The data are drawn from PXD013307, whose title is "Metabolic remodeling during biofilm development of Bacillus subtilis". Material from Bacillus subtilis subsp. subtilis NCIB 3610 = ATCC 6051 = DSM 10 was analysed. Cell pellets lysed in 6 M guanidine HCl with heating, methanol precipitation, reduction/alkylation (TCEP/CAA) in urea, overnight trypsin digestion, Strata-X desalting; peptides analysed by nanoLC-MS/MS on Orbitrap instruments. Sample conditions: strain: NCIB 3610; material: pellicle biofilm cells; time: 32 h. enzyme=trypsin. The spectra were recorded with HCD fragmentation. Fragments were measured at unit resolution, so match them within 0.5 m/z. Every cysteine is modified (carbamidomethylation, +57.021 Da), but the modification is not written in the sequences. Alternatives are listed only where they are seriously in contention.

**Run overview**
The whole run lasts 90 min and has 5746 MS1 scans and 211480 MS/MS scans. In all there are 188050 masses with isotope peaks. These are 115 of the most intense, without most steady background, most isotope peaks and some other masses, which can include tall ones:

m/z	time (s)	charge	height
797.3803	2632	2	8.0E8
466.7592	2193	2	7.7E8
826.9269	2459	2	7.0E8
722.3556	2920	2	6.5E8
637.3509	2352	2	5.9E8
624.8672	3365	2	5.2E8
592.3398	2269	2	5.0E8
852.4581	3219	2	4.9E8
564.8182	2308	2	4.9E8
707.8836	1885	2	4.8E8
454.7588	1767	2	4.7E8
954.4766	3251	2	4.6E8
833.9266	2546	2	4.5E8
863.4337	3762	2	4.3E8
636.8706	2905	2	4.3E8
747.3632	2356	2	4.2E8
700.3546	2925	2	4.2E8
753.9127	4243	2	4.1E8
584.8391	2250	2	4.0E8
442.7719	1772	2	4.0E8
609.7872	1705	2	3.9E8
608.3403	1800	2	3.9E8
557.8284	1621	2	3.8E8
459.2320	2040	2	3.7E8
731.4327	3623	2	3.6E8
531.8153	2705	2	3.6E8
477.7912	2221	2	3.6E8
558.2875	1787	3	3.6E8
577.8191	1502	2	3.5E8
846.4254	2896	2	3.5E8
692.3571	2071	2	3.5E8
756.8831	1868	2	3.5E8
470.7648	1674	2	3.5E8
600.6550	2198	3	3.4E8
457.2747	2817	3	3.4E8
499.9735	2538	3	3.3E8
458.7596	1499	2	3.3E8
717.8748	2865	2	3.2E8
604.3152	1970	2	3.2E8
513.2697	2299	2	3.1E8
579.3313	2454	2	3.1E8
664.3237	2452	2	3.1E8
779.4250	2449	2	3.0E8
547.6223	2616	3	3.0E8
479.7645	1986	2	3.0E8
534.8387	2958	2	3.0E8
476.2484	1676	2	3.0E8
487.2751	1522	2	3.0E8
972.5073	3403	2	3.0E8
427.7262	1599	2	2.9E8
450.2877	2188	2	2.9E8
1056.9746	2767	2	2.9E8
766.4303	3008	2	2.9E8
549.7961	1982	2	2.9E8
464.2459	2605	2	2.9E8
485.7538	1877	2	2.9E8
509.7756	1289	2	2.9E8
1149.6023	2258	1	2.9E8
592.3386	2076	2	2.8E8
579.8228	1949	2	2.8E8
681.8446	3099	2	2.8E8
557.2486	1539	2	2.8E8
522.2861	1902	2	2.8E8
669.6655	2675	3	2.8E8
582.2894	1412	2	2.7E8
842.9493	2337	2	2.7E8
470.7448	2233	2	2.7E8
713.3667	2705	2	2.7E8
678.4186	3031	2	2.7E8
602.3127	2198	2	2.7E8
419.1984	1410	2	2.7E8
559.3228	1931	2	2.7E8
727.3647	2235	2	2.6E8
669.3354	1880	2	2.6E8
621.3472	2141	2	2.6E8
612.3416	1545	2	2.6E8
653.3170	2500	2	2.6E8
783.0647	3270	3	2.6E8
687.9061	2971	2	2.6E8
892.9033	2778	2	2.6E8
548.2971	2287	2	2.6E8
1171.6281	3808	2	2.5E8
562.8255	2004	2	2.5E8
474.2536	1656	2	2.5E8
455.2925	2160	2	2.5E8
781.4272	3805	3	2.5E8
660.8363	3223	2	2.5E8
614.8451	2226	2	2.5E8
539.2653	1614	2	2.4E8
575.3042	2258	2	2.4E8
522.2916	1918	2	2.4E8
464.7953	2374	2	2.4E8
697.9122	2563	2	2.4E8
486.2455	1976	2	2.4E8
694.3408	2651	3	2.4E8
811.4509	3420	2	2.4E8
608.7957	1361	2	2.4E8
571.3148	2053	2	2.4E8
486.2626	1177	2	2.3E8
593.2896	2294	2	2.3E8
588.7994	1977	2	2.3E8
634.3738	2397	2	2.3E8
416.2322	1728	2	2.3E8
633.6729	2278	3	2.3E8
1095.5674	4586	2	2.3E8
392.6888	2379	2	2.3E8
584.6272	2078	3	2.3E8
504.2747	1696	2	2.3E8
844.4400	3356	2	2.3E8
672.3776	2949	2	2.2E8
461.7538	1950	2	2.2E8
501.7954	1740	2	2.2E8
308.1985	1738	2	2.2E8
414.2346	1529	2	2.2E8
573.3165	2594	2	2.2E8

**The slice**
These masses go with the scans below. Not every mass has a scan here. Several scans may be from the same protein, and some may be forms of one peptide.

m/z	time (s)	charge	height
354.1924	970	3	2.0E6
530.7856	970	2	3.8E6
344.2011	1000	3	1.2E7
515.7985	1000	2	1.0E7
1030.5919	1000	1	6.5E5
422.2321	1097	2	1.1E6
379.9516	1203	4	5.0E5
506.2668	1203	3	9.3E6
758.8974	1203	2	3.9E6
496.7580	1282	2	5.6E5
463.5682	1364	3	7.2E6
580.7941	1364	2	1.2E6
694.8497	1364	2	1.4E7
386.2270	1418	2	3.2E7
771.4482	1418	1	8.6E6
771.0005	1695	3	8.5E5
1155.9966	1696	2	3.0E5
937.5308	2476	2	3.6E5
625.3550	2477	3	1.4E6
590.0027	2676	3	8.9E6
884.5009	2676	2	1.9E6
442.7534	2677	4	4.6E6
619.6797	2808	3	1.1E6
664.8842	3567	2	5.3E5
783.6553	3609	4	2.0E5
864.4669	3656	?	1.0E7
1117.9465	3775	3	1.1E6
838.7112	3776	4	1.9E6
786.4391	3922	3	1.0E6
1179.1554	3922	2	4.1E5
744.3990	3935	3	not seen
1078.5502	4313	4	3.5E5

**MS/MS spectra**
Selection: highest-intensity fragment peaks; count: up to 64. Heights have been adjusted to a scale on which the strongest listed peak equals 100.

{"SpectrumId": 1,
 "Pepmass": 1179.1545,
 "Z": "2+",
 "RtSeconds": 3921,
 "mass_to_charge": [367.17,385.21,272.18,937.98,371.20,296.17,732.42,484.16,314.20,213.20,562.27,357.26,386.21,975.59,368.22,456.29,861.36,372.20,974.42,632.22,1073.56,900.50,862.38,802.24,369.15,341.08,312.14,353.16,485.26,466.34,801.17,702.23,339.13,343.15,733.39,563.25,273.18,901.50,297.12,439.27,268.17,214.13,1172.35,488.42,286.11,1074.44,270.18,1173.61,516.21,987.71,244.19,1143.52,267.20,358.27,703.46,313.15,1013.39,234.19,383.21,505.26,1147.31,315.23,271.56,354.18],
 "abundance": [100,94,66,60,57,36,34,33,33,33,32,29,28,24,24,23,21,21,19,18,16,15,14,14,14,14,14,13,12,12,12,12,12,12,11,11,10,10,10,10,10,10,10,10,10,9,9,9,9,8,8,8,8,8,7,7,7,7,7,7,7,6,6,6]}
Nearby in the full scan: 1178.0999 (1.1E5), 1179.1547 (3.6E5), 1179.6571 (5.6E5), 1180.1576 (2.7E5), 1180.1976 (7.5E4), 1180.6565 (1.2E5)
Putative peptide: VITAVPVDGFGEVVIEGIGGTISK
Posterior probability: 0.99
Protein: Membrane protein NfeD2 (nfeD2, O32077)
Ion assignments: 213.20 -> b2 | 234.19 -> y2 | 286.11 -> a3 | 296.17 -> b3-H2O | 314.20 -> b3 | 357.26 -> a4 | 367.17 -> b4-H2O | 368.22 -> b4-H2O iso1 | 385.21 -> b4 | 386.21 -> b4 iso1 | 456.29 -> a5 | 466.34 -> b5-H2O | 484.16 -> b5 | 485.26 -> b5 iso1 | 505.26 -> y5 | 562.27 -> y6 | 732.42 -> y8 | 733.39 -> y8 iso1 | 861.36 -> y9 | 862.38 -> y9 iso1 | 937.98 -> y19++ | 974.42 -> y10 | 1073.56 -> y11 | 1074.44 -> y11 iso1

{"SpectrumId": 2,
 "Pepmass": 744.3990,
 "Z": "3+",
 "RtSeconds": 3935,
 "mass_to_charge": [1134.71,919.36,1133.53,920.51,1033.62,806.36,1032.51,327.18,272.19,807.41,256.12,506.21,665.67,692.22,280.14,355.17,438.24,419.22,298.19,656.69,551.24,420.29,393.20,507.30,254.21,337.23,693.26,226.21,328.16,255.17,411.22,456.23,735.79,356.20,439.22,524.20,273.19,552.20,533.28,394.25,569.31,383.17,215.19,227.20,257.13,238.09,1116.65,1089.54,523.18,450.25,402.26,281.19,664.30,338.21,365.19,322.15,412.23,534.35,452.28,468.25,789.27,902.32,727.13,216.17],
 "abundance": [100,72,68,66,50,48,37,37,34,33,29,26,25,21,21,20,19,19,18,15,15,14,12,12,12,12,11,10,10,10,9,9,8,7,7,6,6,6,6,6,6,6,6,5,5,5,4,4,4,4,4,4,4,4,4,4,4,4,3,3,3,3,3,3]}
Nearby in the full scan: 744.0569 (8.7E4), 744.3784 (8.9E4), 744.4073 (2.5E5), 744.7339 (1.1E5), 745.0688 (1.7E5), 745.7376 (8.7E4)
Putative peptide: unidentified

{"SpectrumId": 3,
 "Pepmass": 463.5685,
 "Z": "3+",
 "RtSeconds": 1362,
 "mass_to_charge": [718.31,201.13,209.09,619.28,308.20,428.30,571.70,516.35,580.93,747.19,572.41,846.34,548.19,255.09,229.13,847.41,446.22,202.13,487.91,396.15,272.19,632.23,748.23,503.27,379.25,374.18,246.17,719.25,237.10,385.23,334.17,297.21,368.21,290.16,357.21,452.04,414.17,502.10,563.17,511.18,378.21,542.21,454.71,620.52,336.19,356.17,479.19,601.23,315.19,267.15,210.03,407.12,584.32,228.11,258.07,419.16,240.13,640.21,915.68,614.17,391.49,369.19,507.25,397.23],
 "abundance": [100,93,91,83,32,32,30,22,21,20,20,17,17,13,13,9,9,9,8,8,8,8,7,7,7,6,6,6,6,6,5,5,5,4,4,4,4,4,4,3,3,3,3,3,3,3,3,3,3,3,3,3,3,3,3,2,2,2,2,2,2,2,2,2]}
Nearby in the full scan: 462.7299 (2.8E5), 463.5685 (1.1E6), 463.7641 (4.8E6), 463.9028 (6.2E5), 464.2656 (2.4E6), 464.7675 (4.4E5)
Putative peptide: DLEGKVDEEQVK
Posterior probability: 0.99
Protein: Chaperone protein DnaK (dnaK, P17820)
Ion assignments: 201.13 -> a2 | 228.11 -> y2-H2O | 229.13 -> b2 or y2-NH3 | 246.17 -> y2 | 272.19 -> b5++ | 356.17 -> y3-H2O | 379.25 -> b7++ | 487.91 -> y8++ | 503.27 -> y4 | 516.35 -> y9++ | 572.41 -> b10++ | 580.93 -> y10++ | 632.23 -> y5 | 747.19 -> y6 | 748.23 -> y6 iso1 | 846.34 -> y7 | 847.41 -> y7 iso1

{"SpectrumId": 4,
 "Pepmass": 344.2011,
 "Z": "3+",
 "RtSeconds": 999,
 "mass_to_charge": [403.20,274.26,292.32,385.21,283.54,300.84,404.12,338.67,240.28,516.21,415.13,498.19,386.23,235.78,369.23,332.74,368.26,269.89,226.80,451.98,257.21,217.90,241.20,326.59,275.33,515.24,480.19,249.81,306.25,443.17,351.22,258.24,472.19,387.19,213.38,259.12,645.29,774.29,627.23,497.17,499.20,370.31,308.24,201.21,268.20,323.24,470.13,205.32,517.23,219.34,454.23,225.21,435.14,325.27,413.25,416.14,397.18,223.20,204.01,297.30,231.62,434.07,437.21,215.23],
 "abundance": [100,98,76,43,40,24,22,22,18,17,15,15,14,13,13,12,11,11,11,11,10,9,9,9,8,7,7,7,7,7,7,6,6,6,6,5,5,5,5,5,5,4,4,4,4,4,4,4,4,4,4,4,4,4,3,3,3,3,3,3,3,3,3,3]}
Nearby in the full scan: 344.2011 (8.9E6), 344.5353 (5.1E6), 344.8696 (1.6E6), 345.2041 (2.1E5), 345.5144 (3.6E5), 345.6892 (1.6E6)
Putative peptide: KKEEIEVR
Posterior probability: 0.99
Protein: Chaperone protein DnaK (dnaK, P17820)
Ion assignments: 257.21 -> b2 | 274.26 -> y2 | 323.24 -> y5++ | 368.26 -> b3-H2O | 369.23 -> b3-NH3 | 370.31 -> b3-NH3 iso1 | 385.21 -> y3-H2O | 403.20 -> y3 | 404.12 -> y3 iso1 | 451.98 -> y7++ | 515.24 -> b4 | 516.21 -> y4 | 517.23 -> y4 iso1 | 645.29 -> y5

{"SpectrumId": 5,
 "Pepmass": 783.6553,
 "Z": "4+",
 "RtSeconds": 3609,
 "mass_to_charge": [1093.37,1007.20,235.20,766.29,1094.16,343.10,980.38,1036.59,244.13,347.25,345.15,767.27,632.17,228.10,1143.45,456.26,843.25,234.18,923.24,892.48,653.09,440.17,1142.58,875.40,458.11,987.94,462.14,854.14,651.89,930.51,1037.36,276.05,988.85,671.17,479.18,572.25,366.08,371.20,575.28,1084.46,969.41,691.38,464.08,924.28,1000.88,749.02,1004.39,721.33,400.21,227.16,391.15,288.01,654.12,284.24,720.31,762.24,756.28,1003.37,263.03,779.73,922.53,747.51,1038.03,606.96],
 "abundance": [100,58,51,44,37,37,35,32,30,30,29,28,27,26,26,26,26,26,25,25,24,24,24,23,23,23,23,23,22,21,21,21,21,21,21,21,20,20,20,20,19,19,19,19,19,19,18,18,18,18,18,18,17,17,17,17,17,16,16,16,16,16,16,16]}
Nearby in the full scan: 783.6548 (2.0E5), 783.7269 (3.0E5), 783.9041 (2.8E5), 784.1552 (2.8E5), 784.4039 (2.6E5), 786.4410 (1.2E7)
Putative peptide: LGGDDFDQVIIDHLVSEFKKENGIDLSK
Posterior probability: 0.99
Protein: Chaperone protein DnaK (dnaK, P17820)
Ion assignments: 228.10 -> b3 | 234.18 -> y2 | 343.10 -> b4 | 347.25 -> y3 | 440.17 -> b5-H2O | 458.11 -> b5 | 462.14 -> y4 | 575.28 -> y5 | 720.31 -> b7 | 854.14 -> y15++ or b16-H2O++ | 875.40 -> y8 | 922.53 -> y16++ | 980.38 -> y17++ | 1003.37 -> y9 | 1007.20 -> y27+++ | 1036.59 -> y18++ | 1093.37 -> y19++ | 1142.58 -> y20++

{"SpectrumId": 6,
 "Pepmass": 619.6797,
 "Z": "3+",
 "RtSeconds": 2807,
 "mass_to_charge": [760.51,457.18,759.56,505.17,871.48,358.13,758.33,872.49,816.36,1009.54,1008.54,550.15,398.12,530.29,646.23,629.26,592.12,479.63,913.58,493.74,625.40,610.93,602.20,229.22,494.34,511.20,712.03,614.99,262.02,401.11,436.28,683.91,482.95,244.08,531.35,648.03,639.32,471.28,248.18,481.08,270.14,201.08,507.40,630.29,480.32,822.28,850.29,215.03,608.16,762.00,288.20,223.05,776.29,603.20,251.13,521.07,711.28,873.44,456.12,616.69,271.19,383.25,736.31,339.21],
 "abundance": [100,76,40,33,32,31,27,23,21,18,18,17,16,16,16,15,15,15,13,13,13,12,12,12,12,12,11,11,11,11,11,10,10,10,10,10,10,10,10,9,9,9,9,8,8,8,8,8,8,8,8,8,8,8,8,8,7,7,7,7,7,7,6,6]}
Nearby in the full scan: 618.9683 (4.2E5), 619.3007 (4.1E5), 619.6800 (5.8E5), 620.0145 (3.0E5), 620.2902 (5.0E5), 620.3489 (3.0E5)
Putative peptide: [Gln->pyro-Glu]-QVKPGDQLHLEVEIIR
Posterior probability: 0.99
Protein: 3-hydroxyacyl-[acyl-carrier-protein] dehydratase FabZ (fabZ, P94584)
Ion assignments: 201.08 -> y3++ | 270.14 -> y2-H2O | 288.20 -> y2 | 339.21 -> b3 | 383.25 -> y3-H2O | 401.11 -> y3 | 436.28 -> b4 or y7++ | 493.74 -> b9++ | 505.17 -> y8++ | 530.29 -> y4 | 614.99 -> b11++ | 625.40 -> y10++ | 629.26 -> y5 | 630.29 -> y5 iso1 | 711.28 -> y12++ | 736.31 -> b7 | 758.33 -> y6 | 759.56 -> y13++ | 776.29 -> b14-H2O++ | 871.48 -> y7 | 1008.54 -> y8

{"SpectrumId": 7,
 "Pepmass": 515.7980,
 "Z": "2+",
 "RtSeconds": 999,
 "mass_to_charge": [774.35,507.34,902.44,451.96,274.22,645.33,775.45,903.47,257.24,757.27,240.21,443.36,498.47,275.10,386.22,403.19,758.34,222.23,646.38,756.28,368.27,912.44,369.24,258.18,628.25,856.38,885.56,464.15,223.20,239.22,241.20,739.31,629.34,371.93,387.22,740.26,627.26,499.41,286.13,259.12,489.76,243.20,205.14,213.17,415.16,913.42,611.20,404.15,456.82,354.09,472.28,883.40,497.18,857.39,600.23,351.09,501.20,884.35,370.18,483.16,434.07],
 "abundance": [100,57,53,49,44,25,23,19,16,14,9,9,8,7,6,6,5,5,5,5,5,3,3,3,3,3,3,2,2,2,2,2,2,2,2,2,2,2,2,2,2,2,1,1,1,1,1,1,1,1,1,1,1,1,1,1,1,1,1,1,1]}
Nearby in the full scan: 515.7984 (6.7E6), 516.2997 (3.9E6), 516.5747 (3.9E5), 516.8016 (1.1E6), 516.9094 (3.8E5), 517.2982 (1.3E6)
The same neutral mass as scan 4, at another charge and at about the same time. The peaks in common include scan 4's b2, y2, y3, y5 and y7++.
Putative peptide: KKEEIEVR
Posterior probability: 0.99
Protein: Chaperone protein DnaK (dnaK, P17820)
Ion assignments: 239.22 -> b2-H2O | 240.21 -> b2-NH3 | 257.24 -> b2 | 274.22 -> y2 | 368.27 -> b3-H2O | 386.22 -> b3 | 387.22 -> b3 iso1 | 403.19 -> y3 | 404.15 -> y3 iso1 | 451.96 -> y7++ | 645.33 -> y5 | 646.38 -> y5 iso1 | 739.31 -> b6-H2O | 756.28 -> y6-H2O | 757.27 -> b6 or y6-NH3 | 774.35 -> y6 | 775.45 -> y6 iso1 | 856.38 -> b7 | 857.39 -> b7 iso1 | 902.44 -> y7 | 903.47 -> y7 iso1

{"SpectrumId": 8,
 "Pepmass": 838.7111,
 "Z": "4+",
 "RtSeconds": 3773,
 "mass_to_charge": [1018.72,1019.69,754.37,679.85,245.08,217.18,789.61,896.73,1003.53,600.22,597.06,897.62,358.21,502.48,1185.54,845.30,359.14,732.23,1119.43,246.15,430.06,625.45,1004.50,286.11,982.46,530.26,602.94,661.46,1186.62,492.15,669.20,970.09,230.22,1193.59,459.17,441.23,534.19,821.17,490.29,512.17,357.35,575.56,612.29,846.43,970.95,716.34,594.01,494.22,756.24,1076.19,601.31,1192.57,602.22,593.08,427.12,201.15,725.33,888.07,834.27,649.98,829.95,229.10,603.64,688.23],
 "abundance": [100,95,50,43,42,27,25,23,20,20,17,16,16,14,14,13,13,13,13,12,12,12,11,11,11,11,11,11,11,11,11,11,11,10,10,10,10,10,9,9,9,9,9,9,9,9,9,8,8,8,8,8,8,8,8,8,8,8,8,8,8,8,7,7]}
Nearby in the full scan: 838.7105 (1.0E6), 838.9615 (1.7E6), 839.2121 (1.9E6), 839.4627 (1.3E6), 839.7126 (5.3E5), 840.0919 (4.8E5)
Putative peptide: KDLSGVSSTQISLPFITAGEAGPLHLELTLTR
Posterior probability: 0.99
Protein: Chaperone protein DnaK (dnaK, P17820)
Ion assignments: 427.12 -> b4-NH3 | 490.29 -> y4 | 502.48 -> b10++ | 600.22 -> b6 | 601.31 -> b6 iso1 | 625.45 -> y11++ | 649.98 -> b13-H2O++ | 669.20 -> b7-H2O | 679.85 -> y19+++ | 725.33 -> y13++ | 732.23 -> y6 | 754.37 -> y14++ | 756.24 -> b8-H2O | 789.61 -> y15++ | 834.27 -> precursor-H2O++++ | 845.30 -> y7 | 846.43 -> y7 iso1 | 896.73 -> y17++ | 970.09 -> y18++ | 982.46 -> y8 | 1003.53 -> b10 | 1004.50 -> b10 iso1 | 1018.72 -> y19++ | 1185.54 -> b24++ or b12-H2O | 1192.57 -> y10

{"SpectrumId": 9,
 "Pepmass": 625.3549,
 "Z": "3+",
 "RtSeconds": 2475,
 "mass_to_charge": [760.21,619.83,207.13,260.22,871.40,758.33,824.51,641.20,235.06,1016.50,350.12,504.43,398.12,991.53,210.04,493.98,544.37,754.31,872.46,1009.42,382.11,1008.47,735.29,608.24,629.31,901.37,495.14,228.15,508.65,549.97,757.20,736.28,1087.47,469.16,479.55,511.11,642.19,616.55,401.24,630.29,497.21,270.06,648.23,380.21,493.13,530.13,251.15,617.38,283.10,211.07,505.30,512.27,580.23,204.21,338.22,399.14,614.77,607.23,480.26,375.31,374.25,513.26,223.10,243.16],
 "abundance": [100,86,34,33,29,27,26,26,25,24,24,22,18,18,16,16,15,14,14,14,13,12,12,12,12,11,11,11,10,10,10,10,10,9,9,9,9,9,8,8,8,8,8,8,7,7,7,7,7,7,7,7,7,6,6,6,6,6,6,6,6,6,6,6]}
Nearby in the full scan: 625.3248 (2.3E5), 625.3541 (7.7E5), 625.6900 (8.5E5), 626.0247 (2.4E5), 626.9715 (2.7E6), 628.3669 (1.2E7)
Relative to scan 6, this peptide measures about 17.03 Da heavier. Shared peaks include that scan's y3, y4, y5, y6, y7 and y8.
Putative peptide: QVKPGDQLHLEVEIIR
Posterior probability: 0.99
Protein: 3-hydroxyacyl-[acyl-carrier-protein] dehydratase FabZ (fabZ, P94584)
Ion assignments: 210.04 -> b2-H2O | 228.15 -> b2 | 270.06 -> y2-H2O | 338.22 -> b3-H2O | 401.24 -> y3 | 530.13 -> y4 | 549.97 -> b10-H2O++ or y14+++ | 607.23 -> b6-H2O | 608.24 -> b6-NH3 | 629.31 -> y5 | 735.29 -> b7-H2O | 758.33 -> y6 | 760.21 -> y13++ | 871.40 -> y7 | 872.46 -> y7 iso1 | 1008.47 -> y8

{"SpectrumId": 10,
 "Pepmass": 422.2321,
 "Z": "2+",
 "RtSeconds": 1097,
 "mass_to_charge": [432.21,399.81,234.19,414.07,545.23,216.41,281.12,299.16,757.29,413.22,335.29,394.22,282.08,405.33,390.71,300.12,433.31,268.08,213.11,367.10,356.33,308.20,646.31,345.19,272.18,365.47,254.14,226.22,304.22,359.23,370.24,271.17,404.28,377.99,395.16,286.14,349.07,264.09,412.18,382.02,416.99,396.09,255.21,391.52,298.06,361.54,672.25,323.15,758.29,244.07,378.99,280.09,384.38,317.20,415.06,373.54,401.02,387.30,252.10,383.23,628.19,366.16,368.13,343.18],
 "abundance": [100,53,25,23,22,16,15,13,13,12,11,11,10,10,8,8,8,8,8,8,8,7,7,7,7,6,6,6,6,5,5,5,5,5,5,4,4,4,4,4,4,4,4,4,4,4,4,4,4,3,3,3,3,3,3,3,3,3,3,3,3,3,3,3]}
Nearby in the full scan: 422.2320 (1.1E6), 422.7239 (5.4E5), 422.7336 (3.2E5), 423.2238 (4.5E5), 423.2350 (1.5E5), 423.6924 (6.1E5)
Putative peptide: NT[Dehydrated]TIPTSK
Posterior probability: 0.60
Not ruled out: NTT[Dehydrated]IPTSK [0.25]
Protein: Chaperone protein DnaK (dnaK, P17820)
Ion assignments for the leading candidate: 234.19 -> y2 | 271.17 -> a3 | 281.12 -> b3-H2O | 299.16 -> b3 | 317.20 -> y3-H2O | 335.29 -> y3 | 394.22 -> b4-H2O | 412.18 -> b4 | 413.22 -> precursor-H2O++ | 432.21 -> y4 | 433.31 -> y4 iso1 | 545.23 -> y5 | 646.31 -> y6

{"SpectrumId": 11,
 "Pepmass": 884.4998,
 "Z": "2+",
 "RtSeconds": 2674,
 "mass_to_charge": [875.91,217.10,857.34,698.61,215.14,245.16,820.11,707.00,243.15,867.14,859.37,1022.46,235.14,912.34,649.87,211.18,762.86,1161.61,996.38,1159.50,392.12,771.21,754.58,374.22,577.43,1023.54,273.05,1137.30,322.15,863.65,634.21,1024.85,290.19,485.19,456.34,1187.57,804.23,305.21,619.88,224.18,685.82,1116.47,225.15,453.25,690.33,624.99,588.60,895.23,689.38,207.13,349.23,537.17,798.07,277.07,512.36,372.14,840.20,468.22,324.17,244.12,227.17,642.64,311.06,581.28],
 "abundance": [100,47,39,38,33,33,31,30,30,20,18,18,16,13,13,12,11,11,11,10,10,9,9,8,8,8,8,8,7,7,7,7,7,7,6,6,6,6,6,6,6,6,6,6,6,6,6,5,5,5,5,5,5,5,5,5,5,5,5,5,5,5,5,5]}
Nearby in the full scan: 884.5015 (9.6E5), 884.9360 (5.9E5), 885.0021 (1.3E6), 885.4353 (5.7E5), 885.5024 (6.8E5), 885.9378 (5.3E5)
Putative peptide: EIIPHRYPFLLVDR
Posterior probability: 0.99
Protein: 3-hydroxyacyl-[acyl-carrier-protein] dehydratase FabZ (fabZ, P94584)
Ion assignments: 215.14 -> a2 | 243.15 -> b2 | 273.05 -> y2-NH3 | 290.19 -> y2 | 372.14 -> y3-NH3 | 453.25 -> b4 | 485.19 -> y4-NH3 | 707.00 -> y11++ | 754.58 -> y12-H2O++ | 820.11 -> y13++ | 859.37 -> y7 | 875.91 -> precursor-H2O++ | 1022.46 -> y8 | 1023.54 -> y8 iso1 | 1161.61 -> y9-NH3

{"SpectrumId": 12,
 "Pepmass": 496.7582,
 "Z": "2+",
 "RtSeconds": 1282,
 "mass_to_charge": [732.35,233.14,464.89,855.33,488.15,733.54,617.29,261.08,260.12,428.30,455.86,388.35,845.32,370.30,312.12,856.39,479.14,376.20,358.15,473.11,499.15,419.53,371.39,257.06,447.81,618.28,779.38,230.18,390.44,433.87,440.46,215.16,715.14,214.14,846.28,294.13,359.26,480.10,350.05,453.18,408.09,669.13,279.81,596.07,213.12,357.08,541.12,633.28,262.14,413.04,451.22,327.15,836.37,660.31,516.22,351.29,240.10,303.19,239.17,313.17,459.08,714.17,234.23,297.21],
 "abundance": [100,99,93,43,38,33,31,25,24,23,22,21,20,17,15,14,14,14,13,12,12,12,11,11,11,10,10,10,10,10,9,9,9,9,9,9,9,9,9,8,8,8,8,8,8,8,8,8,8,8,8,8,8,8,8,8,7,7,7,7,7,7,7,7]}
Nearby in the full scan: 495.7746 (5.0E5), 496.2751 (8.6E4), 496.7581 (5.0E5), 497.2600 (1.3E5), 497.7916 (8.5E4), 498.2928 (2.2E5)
Putative peptide: M[Oxidation]LDTQQIK
Posterior probability: 0.99
Protein: 3-hydroxyacyl-[acyl-carrier-protein] dehydratase FabZ (fabZ, P94584)
Ion assignments: 233.14 -> a2 | 260.12 -> y2 | 261.08 -> b2 | 358.15 -> b3-H2O | 370.30 -> y3-H2O | 376.20 -> b3 | 388.35 -> y3 | 459.08 -> b4-H2O | 488.15 -> precursor-H2O++ | 516.22 -> y4 | 617.29 -> y5 | 618.28 -> y5 iso1 | 732.35 -> y6 | 733.54 -> y6 iso1 | 845.32 -> y7

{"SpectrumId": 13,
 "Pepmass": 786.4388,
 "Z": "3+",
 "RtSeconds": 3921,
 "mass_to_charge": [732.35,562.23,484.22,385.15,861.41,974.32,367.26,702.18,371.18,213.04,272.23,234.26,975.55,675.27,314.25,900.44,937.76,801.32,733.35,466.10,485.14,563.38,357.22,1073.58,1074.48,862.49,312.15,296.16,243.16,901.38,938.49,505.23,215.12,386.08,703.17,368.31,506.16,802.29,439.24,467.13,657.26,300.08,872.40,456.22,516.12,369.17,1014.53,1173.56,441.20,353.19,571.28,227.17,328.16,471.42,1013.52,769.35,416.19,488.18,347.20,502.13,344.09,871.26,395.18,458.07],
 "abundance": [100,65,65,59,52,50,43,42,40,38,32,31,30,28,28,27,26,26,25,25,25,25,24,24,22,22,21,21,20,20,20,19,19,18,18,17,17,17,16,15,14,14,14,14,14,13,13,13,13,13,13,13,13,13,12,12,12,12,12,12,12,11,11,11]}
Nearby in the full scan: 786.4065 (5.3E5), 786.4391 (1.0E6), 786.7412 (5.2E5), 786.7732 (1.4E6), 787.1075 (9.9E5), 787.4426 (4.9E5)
Same neutral mass as scan 1, at another charge and at about the same time. Recurring here: scan 1's y2, y5, y6, y8, y9, y10, y11 and y19++.
Putative peptide: VITAVPVDGFGEVVIEGIGGTISK
Posterior probability: 0.99
Protein: Membrane protein NfeD2 (nfeD2, O32077)
Ion assignments: 213.04 -> b2 | 234.26 -> y2 | 296.16 -> b3-H2O | 314.25 -> b3 | 347.20 -> y3 | 385.15 -> b4 | 386.08 -> b4 iso1 | 456.22 -> a5 | 484.22 -> b5 | 485.14 -> b5 iso1 | 488.18 -> y5-NH3 or y10++ | 505.23 -> y5 | 562.23 -> y6 | 563.38 -> y6 iso1 | 675.27 -> y7 | 732.35 -> y8 | 733.35 -> y8 iso1 | 861.41 -> y9 | 862.49 -> y9 iso1 | 937.76 -> y19++ | 974.32 -> y10 | 1073.58 -> y11

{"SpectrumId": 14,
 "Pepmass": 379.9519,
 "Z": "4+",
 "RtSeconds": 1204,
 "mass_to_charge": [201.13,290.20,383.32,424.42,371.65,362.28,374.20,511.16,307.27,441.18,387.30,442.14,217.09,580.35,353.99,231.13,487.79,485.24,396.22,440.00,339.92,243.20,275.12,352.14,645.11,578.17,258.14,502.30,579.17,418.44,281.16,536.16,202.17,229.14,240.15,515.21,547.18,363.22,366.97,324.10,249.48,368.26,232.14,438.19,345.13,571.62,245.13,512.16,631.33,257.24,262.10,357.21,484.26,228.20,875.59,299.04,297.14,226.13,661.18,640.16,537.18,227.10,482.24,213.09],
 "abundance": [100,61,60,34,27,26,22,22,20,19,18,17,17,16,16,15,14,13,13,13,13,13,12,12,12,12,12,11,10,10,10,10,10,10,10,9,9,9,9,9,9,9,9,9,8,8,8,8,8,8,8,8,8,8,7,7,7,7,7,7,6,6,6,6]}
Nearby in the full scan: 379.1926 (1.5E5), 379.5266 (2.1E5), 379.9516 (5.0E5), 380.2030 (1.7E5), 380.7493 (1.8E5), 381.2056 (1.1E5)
Compared with scan 3, the neutral mass is about 128.09 Da heavier. Moved by the same mass, divided by the ion's charge: scan 3's y2 to 374.20 (y3 here), y4 to 631.33 (y5 here), y6 to 875.59 (y7 here), y9++ to 580.35 (y10++ here), y10++ to 645.11 (y11++ here).
Putative peptide: DLEGKVDEEQVKK
Posterior probability: 0.99
Protein: Chaperone protein DnaK (dnaK, P17820)
Ion assignments: 201.13 -> a2 | 229.14 -> b2 | 257.24 -> y2-H2O | 258.14 -> y2-NH3 | 275.12 -> y2 | 357.21 -> y3-NH3 | 374.20 -> y3 | 424.42 -> y11-H2O+++ | 438.19 -> y7++ | 484.26 -> y4-H2O | 487.79 -> y8++ | 502.30 -> y4 | 580.35 -> y10++ | 631.33 -> y5 | 645.11 -> y11++ | 875.59 -> y7

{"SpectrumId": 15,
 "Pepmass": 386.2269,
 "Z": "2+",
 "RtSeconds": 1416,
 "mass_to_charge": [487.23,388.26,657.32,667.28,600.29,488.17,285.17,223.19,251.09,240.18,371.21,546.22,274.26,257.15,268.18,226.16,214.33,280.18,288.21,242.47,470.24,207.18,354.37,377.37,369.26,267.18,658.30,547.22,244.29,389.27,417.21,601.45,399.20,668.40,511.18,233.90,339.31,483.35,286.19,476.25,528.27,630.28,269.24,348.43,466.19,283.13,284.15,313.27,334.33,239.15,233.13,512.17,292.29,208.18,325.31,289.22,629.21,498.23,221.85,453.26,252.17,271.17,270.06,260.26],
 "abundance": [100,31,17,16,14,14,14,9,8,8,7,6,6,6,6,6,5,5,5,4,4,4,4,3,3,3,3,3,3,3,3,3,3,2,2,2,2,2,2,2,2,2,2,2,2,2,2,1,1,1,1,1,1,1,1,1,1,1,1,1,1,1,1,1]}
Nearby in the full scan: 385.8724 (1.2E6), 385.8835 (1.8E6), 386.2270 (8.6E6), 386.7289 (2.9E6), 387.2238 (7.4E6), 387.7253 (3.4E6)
Putative peptide: NGIVNVR
Posterior probability: 0.85
Protein: Chaperone protein DnaK (dnaK, P17820)
Ion assignments: 267.18 -> b3-H2O | 268.18 -> b3-NH3 | 274.26 -> y2 | 285.17 -> b3 | 371.21 -> y3-NH3 | 388.26 -> y3 | 389.27 -> y3 iso1 | 487.23 -> y4 | 488.17 -> y4 iso1 | 600.29 -> y5 | 601.45 -> y5 iso1 | 657.32 -> y6 | 658.30 -> y6 iso1

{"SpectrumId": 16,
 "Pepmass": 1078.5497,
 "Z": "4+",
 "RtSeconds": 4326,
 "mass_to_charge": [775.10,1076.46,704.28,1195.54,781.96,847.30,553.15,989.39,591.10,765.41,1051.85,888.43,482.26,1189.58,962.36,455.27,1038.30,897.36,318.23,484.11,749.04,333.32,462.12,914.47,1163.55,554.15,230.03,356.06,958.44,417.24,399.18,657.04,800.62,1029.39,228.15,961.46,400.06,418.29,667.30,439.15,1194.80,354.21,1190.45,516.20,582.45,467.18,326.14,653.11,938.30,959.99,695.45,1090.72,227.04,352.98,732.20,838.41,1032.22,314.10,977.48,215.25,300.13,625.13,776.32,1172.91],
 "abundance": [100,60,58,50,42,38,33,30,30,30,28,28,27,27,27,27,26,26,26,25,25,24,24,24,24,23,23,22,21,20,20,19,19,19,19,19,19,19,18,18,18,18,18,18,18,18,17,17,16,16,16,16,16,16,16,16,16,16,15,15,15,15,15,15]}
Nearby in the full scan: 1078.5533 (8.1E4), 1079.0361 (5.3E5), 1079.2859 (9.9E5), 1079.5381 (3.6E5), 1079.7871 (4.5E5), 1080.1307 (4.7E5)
Putative peptide: unknown

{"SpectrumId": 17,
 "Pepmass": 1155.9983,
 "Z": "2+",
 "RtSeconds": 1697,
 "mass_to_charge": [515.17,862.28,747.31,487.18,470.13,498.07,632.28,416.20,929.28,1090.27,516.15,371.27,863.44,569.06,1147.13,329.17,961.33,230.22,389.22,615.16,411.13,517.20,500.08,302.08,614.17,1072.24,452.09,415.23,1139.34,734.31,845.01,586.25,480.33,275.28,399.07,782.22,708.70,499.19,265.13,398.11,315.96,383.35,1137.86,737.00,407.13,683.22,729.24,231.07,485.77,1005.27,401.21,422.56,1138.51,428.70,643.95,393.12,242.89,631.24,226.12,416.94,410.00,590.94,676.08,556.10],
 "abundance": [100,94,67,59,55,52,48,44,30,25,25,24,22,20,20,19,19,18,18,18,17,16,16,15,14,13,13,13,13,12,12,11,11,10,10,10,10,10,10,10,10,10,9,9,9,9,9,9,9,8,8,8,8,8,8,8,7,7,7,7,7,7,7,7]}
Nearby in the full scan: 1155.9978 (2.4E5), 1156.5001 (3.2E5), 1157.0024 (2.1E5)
Putative peptide: ADDNVVDAEYEEVN[Deamidated]DDQNKK
Posterior probability: 0.99
Protein: Chaperone protein DnaK (dnaK, P17820)
Ion assignments: 275.28 -> y2 | 302.08 -> b3 | 389.22 -> y3 | 398.11 -> b4-H2O | 399.07 -> b4-NH3 | 416.20 -> b4 | 487.18 -> a5 | 498.07 -> b5-NH3 | 515.17 -> b5 | 516.15 -> b5 iso1 | 517.20 -> y4 | 586.25 -> a6 | 614.17 -> b6 | 632.28 -> y5 | 729.24 -> b7 | 747.31 -> y6 | 782.22 -> b8-H2O | 862.28 -> y7 | 863.44 -> y7 iso1 | 929.28 -> b9 | 961.33 -> y8 | 1147.13 -> precursor-H2O++

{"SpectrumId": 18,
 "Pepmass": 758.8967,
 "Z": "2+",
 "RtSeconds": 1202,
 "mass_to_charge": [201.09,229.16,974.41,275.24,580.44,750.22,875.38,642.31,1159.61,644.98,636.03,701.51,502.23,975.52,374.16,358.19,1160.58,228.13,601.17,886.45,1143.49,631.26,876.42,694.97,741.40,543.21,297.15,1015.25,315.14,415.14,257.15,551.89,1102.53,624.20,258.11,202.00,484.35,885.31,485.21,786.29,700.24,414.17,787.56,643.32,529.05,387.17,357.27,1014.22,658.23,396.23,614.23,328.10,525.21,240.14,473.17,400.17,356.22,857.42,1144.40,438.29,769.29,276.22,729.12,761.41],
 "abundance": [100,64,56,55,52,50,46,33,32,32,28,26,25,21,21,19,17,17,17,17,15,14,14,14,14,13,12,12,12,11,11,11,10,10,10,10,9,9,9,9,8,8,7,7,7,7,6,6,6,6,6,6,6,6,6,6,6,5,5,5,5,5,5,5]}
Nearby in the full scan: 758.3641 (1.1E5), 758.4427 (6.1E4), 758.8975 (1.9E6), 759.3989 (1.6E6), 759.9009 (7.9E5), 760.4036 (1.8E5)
Same neutral mass as scan 14, at another charge and at about the same time. Shared peaks include that scan's y2, y3, y4, y5, y7, y7++, y10++ and y11++.
Putative peptide: DLEGKVDEEQVKK
Posterior probability: 0.99
Protein: Chaperone protein DnaK (dnaK, P17820)
Ion assignments: 201.09 -> a2 | 229.16 -> b2 | 257.15 -> y2-H2O | 275.24 -> y2 | 356.22 -> y3-H2O | 357.27 -> y3-NH3 | 358.19 -> b3 | 374.16 -> y3 | 387.17 -> a4 | 415.14 -> b4 | 438.29 -> y7++ | 484.35 -> y4-H2O | 502.23 -> y4 | 525.21 -> b5-H2O | 543.21 -> b5 | 551.89 -> y9++ | 580.44 -> y10++ | 624.20 -> b6-H2O | 631.26 -> y5 | 636.03 -> y11-H2O++ | 642.31 -> b6 | 643.32 -> b6 iso1 | 644.98 -> y11++ | 701.51 -> y12++ | 750.22 -> precursor-H2O++ | 857.42 -> y7-H2O | 875.38 -> y7 | 876.42 -> y7 iso1 | 886.45 -> b8 | 974.41 -> y8 | 975.52 -> y8 iso1 | 1015.25 -> b9 | 1102.53 -> y9 | 1143.49 -> b10 | 1144.40 -> b10 iso1 | 1159.61 -> y10 | 1160.58 -> y10 iso1

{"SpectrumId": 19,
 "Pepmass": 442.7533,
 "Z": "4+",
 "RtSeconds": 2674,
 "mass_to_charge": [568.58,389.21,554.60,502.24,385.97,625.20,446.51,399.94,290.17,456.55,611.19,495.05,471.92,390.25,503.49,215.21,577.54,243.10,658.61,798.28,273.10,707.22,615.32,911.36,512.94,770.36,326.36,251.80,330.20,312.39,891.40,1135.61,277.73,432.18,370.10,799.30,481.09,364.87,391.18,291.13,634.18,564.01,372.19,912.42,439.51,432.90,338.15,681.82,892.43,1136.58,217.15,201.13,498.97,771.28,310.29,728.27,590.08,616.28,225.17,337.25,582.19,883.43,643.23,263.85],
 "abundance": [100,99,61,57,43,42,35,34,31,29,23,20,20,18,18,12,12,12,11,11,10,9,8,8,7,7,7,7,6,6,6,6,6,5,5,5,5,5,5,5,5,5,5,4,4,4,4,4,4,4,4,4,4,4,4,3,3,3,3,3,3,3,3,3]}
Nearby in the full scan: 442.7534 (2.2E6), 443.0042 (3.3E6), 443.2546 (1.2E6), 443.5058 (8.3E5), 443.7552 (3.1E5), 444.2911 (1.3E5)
The same neutral mass as scan 11, in a different charge state and at about the same time. Shared peaks include scan 11's b2, y2 and y11++.
Putative peptide: EIIPHRYPFLLVDR
Posterior probability: 0.99
Protein: 3-hydroxyacyl-[acyl-carrier-protein] dehydratase FabZ (fabZ, P94584)
Ion assignments: 215.21 -> a2 | 225.17 -> b2-H2O | 243.10 -> b2 | 273.10 -> y2-NH3 | 290.17 -> y2 | 338.15 -> b3-H2O | 372.19 -> y3-NH3 | 389.21 -> y3 | 390.25 -> y3 iso1 | 446.51 -> b7-H2O++ | 471.92 -> y11+++ | 495.05 -> b8-H2O++ or b8-NH3++ | 502.24 -> y4 | 577.54 -> b9++ | 615.32 -> y5 | 616.28 -> y5 iso1 | 658.61 -> y10++ | 707.22 -> y11++ | 1135.61 -> b9-H2O

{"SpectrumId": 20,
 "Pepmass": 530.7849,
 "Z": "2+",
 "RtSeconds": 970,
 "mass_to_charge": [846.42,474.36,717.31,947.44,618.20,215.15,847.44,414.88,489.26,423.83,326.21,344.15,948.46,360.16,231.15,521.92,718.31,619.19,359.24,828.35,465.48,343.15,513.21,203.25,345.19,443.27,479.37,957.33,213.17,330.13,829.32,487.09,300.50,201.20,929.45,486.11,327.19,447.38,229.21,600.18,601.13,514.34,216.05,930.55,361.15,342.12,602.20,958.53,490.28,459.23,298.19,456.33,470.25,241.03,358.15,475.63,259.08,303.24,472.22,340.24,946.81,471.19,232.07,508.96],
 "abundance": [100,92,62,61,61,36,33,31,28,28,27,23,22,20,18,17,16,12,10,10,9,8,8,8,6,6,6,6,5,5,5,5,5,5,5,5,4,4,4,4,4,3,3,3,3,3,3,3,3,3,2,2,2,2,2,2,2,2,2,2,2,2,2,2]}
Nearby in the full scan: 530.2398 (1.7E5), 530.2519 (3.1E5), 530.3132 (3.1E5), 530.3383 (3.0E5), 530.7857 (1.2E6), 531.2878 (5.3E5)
Putative peptide: ITEVEEGKR
Posterior probability: 0.99
Protein: 3-hydroxyacyl-[acyl-carrier-protein] dehydratase FabZ (fabZ, P94584)
Ion assignments: 215.15 -> b2 | 303.24 -> y2 | 326.21 -> b3-H2O | 342.12 -> y3-H2O | 343.15 -> y3-NH3 | 344.15 -> b3 | 359.24 -> y6++ | 360.16 -> y3 | 361.15 -> y3 iso1 | 414.88 -> y7-H2O++ | 423.83 -> y7++ | 443.27 -> b4 | 472.22 -> y4-NH3 | 474.36 -> y8++ | 489.26 -> y4 | 490.28 -> y4 iso1 | 521.92 -> precursor-H2O++ | 600.18 -> y5-H2O | 618.20 -> y5 | 619.19 -> y5 iso1 | 717.31 -> y6 | 718.31 -> y6 iso1 | 828.35 -> y7-H2O | 846.42 -> y7 | 847.44 -> y7 iso1 | 929.45 -> y8-H2O | 930.55 -> y8-H2O iso1 | 947.44 -> y8 | 948.46 -> y8 iso1

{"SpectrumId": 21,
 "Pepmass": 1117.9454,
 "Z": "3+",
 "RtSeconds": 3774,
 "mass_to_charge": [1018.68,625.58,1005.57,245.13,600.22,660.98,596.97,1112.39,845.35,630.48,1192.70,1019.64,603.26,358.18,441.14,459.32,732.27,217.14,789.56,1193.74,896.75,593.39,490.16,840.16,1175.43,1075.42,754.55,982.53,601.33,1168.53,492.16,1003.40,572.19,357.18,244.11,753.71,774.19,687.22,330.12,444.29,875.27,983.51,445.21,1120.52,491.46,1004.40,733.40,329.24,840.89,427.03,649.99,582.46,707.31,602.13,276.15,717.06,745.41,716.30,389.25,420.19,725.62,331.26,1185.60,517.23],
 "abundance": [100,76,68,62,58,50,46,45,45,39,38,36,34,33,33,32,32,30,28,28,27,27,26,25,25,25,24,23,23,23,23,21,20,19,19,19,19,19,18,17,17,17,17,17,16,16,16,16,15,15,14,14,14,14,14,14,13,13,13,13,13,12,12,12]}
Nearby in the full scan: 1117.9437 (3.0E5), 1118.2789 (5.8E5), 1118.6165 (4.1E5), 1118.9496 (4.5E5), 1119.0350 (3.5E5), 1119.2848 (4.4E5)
Same neutral mass as scan 8, in a different charge state and at about the same time. Shared peaks include that scan's b10, y4, y6, y7, y8, y10, y15++ and y19++.
Putative peptide: KDLSGVSSTQISLPFITAGEAGPLHLELTLTR
Posterior probability: 0.99
Protein: Chaperone protein DnaK (dnaK, P17820)
Ion assignments: 244.11 -> b2 | 276.15 -> y2 | 357.18 -> b3 | 389.25 -> y3 | 490.16 -> y4 | 572.19 -> a6 | 596.97 -> y10++ | 600.22 -> b6 | 601.33 -> b6 iso1 | 603.26 -> y5 | 660.98 -> y12++ | 687.22 -> b7 | 707.31 -> b14++ | 732.27 -> y6 | 733.40 -> y6 iso1 | 774.19 -> b8 | 789.56 -> y15++ | 840.16 -> y16++ | 845.35 -> y7 | 875.27 -> b9 | 982.53 -> y8 | 983.51 -> y8 iso1 | 1003.40 -> b10 | 1004.40 -> b10 iso1 | 1018.68 -> y19++ | 1075.42 -> y31+++ or y20++ | 1185.60 -> b24++ | 1192.70 -> y10 | 1193.74 -> y10 iso1

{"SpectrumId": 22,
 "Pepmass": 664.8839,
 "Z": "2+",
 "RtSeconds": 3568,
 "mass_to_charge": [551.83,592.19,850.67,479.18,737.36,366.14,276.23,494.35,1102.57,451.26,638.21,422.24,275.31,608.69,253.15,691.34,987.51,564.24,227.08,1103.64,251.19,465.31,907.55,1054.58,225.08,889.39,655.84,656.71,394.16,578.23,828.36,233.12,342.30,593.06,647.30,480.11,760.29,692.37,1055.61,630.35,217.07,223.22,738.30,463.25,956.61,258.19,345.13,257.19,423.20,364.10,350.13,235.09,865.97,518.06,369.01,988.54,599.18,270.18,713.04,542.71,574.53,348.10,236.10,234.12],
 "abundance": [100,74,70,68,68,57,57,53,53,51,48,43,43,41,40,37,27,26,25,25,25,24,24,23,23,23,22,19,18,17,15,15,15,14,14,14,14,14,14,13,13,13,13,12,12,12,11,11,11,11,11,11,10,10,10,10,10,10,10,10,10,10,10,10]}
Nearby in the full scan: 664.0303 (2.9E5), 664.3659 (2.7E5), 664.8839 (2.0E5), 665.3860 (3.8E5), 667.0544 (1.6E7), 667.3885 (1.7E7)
Putative peptide: IIDHLVSEFKK
Posterior probability: 0.99
Protein: Chaperone protein DnaK (dnaK, P17820)
Ion assignments: 227.08 -> b2 | 257.19 -> y2-H2O | 258.19 -> y2-NH3 | 275.31 -> y2 | 342.30 -> b3 | 422.24 -> y3 | 423.20 -> y3 iso1 | 451.26 -> a4 | 479.18 -> b4 | 480.11 -> b4 iso1 | 494.35 -> y8++ | 551.83 -> y9++ | 592.19 -> b5 | 593.06 -> b5 iso1 | 608.69 -> y10++ | 638.21 -> y5 | 655.84 -> precursor-H2O++ | 691.34 -> b6 | 692.37 -> b6 iso1 | 737.36 -> y6 | 738.30 -> y6 iso1 | 760.29 -> b7-H2O | 850.67 -> y7 | 889.39 -> b8-H2O | 907.55 -> b8 | 987.51 -> y8 | 988.54 -> y8 iso1 | 1054.58 -> b9 | 1055.61 -> b9 iso1 | 1102.57 -> y9 | 1103.64 -> y9 iso1

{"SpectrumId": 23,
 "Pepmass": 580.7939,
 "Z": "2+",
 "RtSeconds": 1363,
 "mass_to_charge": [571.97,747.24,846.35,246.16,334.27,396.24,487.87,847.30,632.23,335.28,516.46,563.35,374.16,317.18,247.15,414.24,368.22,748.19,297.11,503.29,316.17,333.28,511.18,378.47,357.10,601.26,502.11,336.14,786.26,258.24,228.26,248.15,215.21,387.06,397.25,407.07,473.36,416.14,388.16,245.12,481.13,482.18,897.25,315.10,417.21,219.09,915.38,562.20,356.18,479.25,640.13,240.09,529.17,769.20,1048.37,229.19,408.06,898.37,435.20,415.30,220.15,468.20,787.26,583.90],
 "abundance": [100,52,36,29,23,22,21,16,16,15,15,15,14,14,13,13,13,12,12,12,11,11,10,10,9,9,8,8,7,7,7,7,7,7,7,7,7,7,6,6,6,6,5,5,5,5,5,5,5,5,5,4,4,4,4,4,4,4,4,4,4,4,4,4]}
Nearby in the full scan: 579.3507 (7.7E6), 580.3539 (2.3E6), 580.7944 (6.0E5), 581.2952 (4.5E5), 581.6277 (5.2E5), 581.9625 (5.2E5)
Compared with scan 3, the neutral mass is about 228.11 Da lighter. The two peak together, so the shorter may have broken off the longer in the ion source. Recurring here: scan 3's y2, y4, y5, y6, y7, y8++ and y9++.
Putative peptide: EGKVDEEQVK
Posterior probability: 0.99
Protein: Chaperone protein DnaK (dnaK, P17820)
Ion assignments: 246.16 -> y2 | 297.11 -> b3-H2O | 315.10 -> b3 | 356.18 -> y3-H2O | 357.10 -> y3-NH3 | 374.16 -> y3 | 396.24 -> b4-H2O | 414.24 -> b4 | 415.30 -> b4 iso1 | 487.87 -> y8++ | 503.29 -> y4 | 511.18 -> b5-H2O | 516.46 -> y9++ | 529.17 -> b5 | 571.97 -> precursor-H2O++ | 632.23 -> y5 | 640.13 -> b6-H2O | 747.24 -> y6 | 748.19 -> y6 iso1 | 769.20 -> b7-H2O | 787.26 -> b7 | 846.35 -> y7 | 847.30 -> y7 iso1 | 897.25 -> b8-H2O | 915.38 -> b8

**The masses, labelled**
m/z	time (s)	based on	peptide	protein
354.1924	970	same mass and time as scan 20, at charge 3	ITEVEEGKR	fabZ
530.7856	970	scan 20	ITEVEEGKR	fabZ
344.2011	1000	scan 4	KKEEIEVR	dnaK
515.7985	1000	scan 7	KKEEIEVR	dnaK
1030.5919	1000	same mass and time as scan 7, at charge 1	KKEEIEVR	dnaK
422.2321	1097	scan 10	NT[Dehydrated]TIPTSK (site uncertain)	dnaK
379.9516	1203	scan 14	DLEGKVDEEQVKK	dnaK
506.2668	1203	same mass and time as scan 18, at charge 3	DLEGKVDEEQVKK	dnaK
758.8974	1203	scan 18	DLEGKVDEEQVKK	dnaK
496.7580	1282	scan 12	M[Oxidation]LDTQQIK	fabZ
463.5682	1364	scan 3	DLEGKVDEEQVK	dnaK
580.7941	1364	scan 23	EGKVDEEQVK	dnaK
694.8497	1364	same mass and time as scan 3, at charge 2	DLEGKVDEEQVK	dnaK
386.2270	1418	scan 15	NGIVNVR	dnaK
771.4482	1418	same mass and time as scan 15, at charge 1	NGIVNVR	dnaK
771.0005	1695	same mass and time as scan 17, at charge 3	ADDNVVDAEYEEVN[Deamidated]DDQNKK	dnaK
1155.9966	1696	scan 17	ADDNVVDAEYEEVN[Deamidated]DDQNKK	dnaK
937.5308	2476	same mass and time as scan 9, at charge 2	QVKPGDQLHLEVEIIR	fabZ
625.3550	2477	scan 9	QVKPGDQLHLEVEIIR	fabZ
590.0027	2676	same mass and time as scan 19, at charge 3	EIIPHRYPFLLVDR	fabZ
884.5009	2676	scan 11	EIIPHRYPFLLVDR	fabZ
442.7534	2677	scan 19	EIIPHRYPFLLVDR	fabZ
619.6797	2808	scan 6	[Gln->pyro-Glu]-QVKPGDQLHLEVEIIR	fabZ
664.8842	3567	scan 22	IIDHLVSEFKK	dnaK
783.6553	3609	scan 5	LGGDDFDQVIIDHLVSEFKKENGIDLSK	dnaK
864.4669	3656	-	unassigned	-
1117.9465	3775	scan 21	KDLSGVSSTQISLPFITAGEAGPLHLELTLTR	dnaK
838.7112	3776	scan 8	KDLSGVSSTQISLPFITAGEAGPLHLELTLTR	dnaK
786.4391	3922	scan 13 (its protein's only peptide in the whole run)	VITAVPVDGFGEVVIEGIGGTISK	nfeD2 (rests on one peptide)
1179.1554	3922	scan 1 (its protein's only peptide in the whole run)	VITAVPVDGFGEVVIEGIGGTISK	nfeD2 (rests on one peptide)
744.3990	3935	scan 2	unassigned	-
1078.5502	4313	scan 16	unassigned	-

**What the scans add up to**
- Scans 3, 4, 5, 7, 8, 10, 14, 15, 17, 18, 21, 22 and 23: 10 peptides of Chaperone protein DnaK (dnaK, P17820). These scans cover residues 197-224, 241-272, 385-392, 451-457, 499-506, 522-534 and 592-611 of its 611 residues.
- Scans 6, 9, 11, 12, 19 and 20: 4 peptides of 3-hydroxyacyl-[acyl-carrier-protein] dehydratase FabZ (fabZ, P94584). These scans cover residues 1-31 and 96-111 of its 141 residues.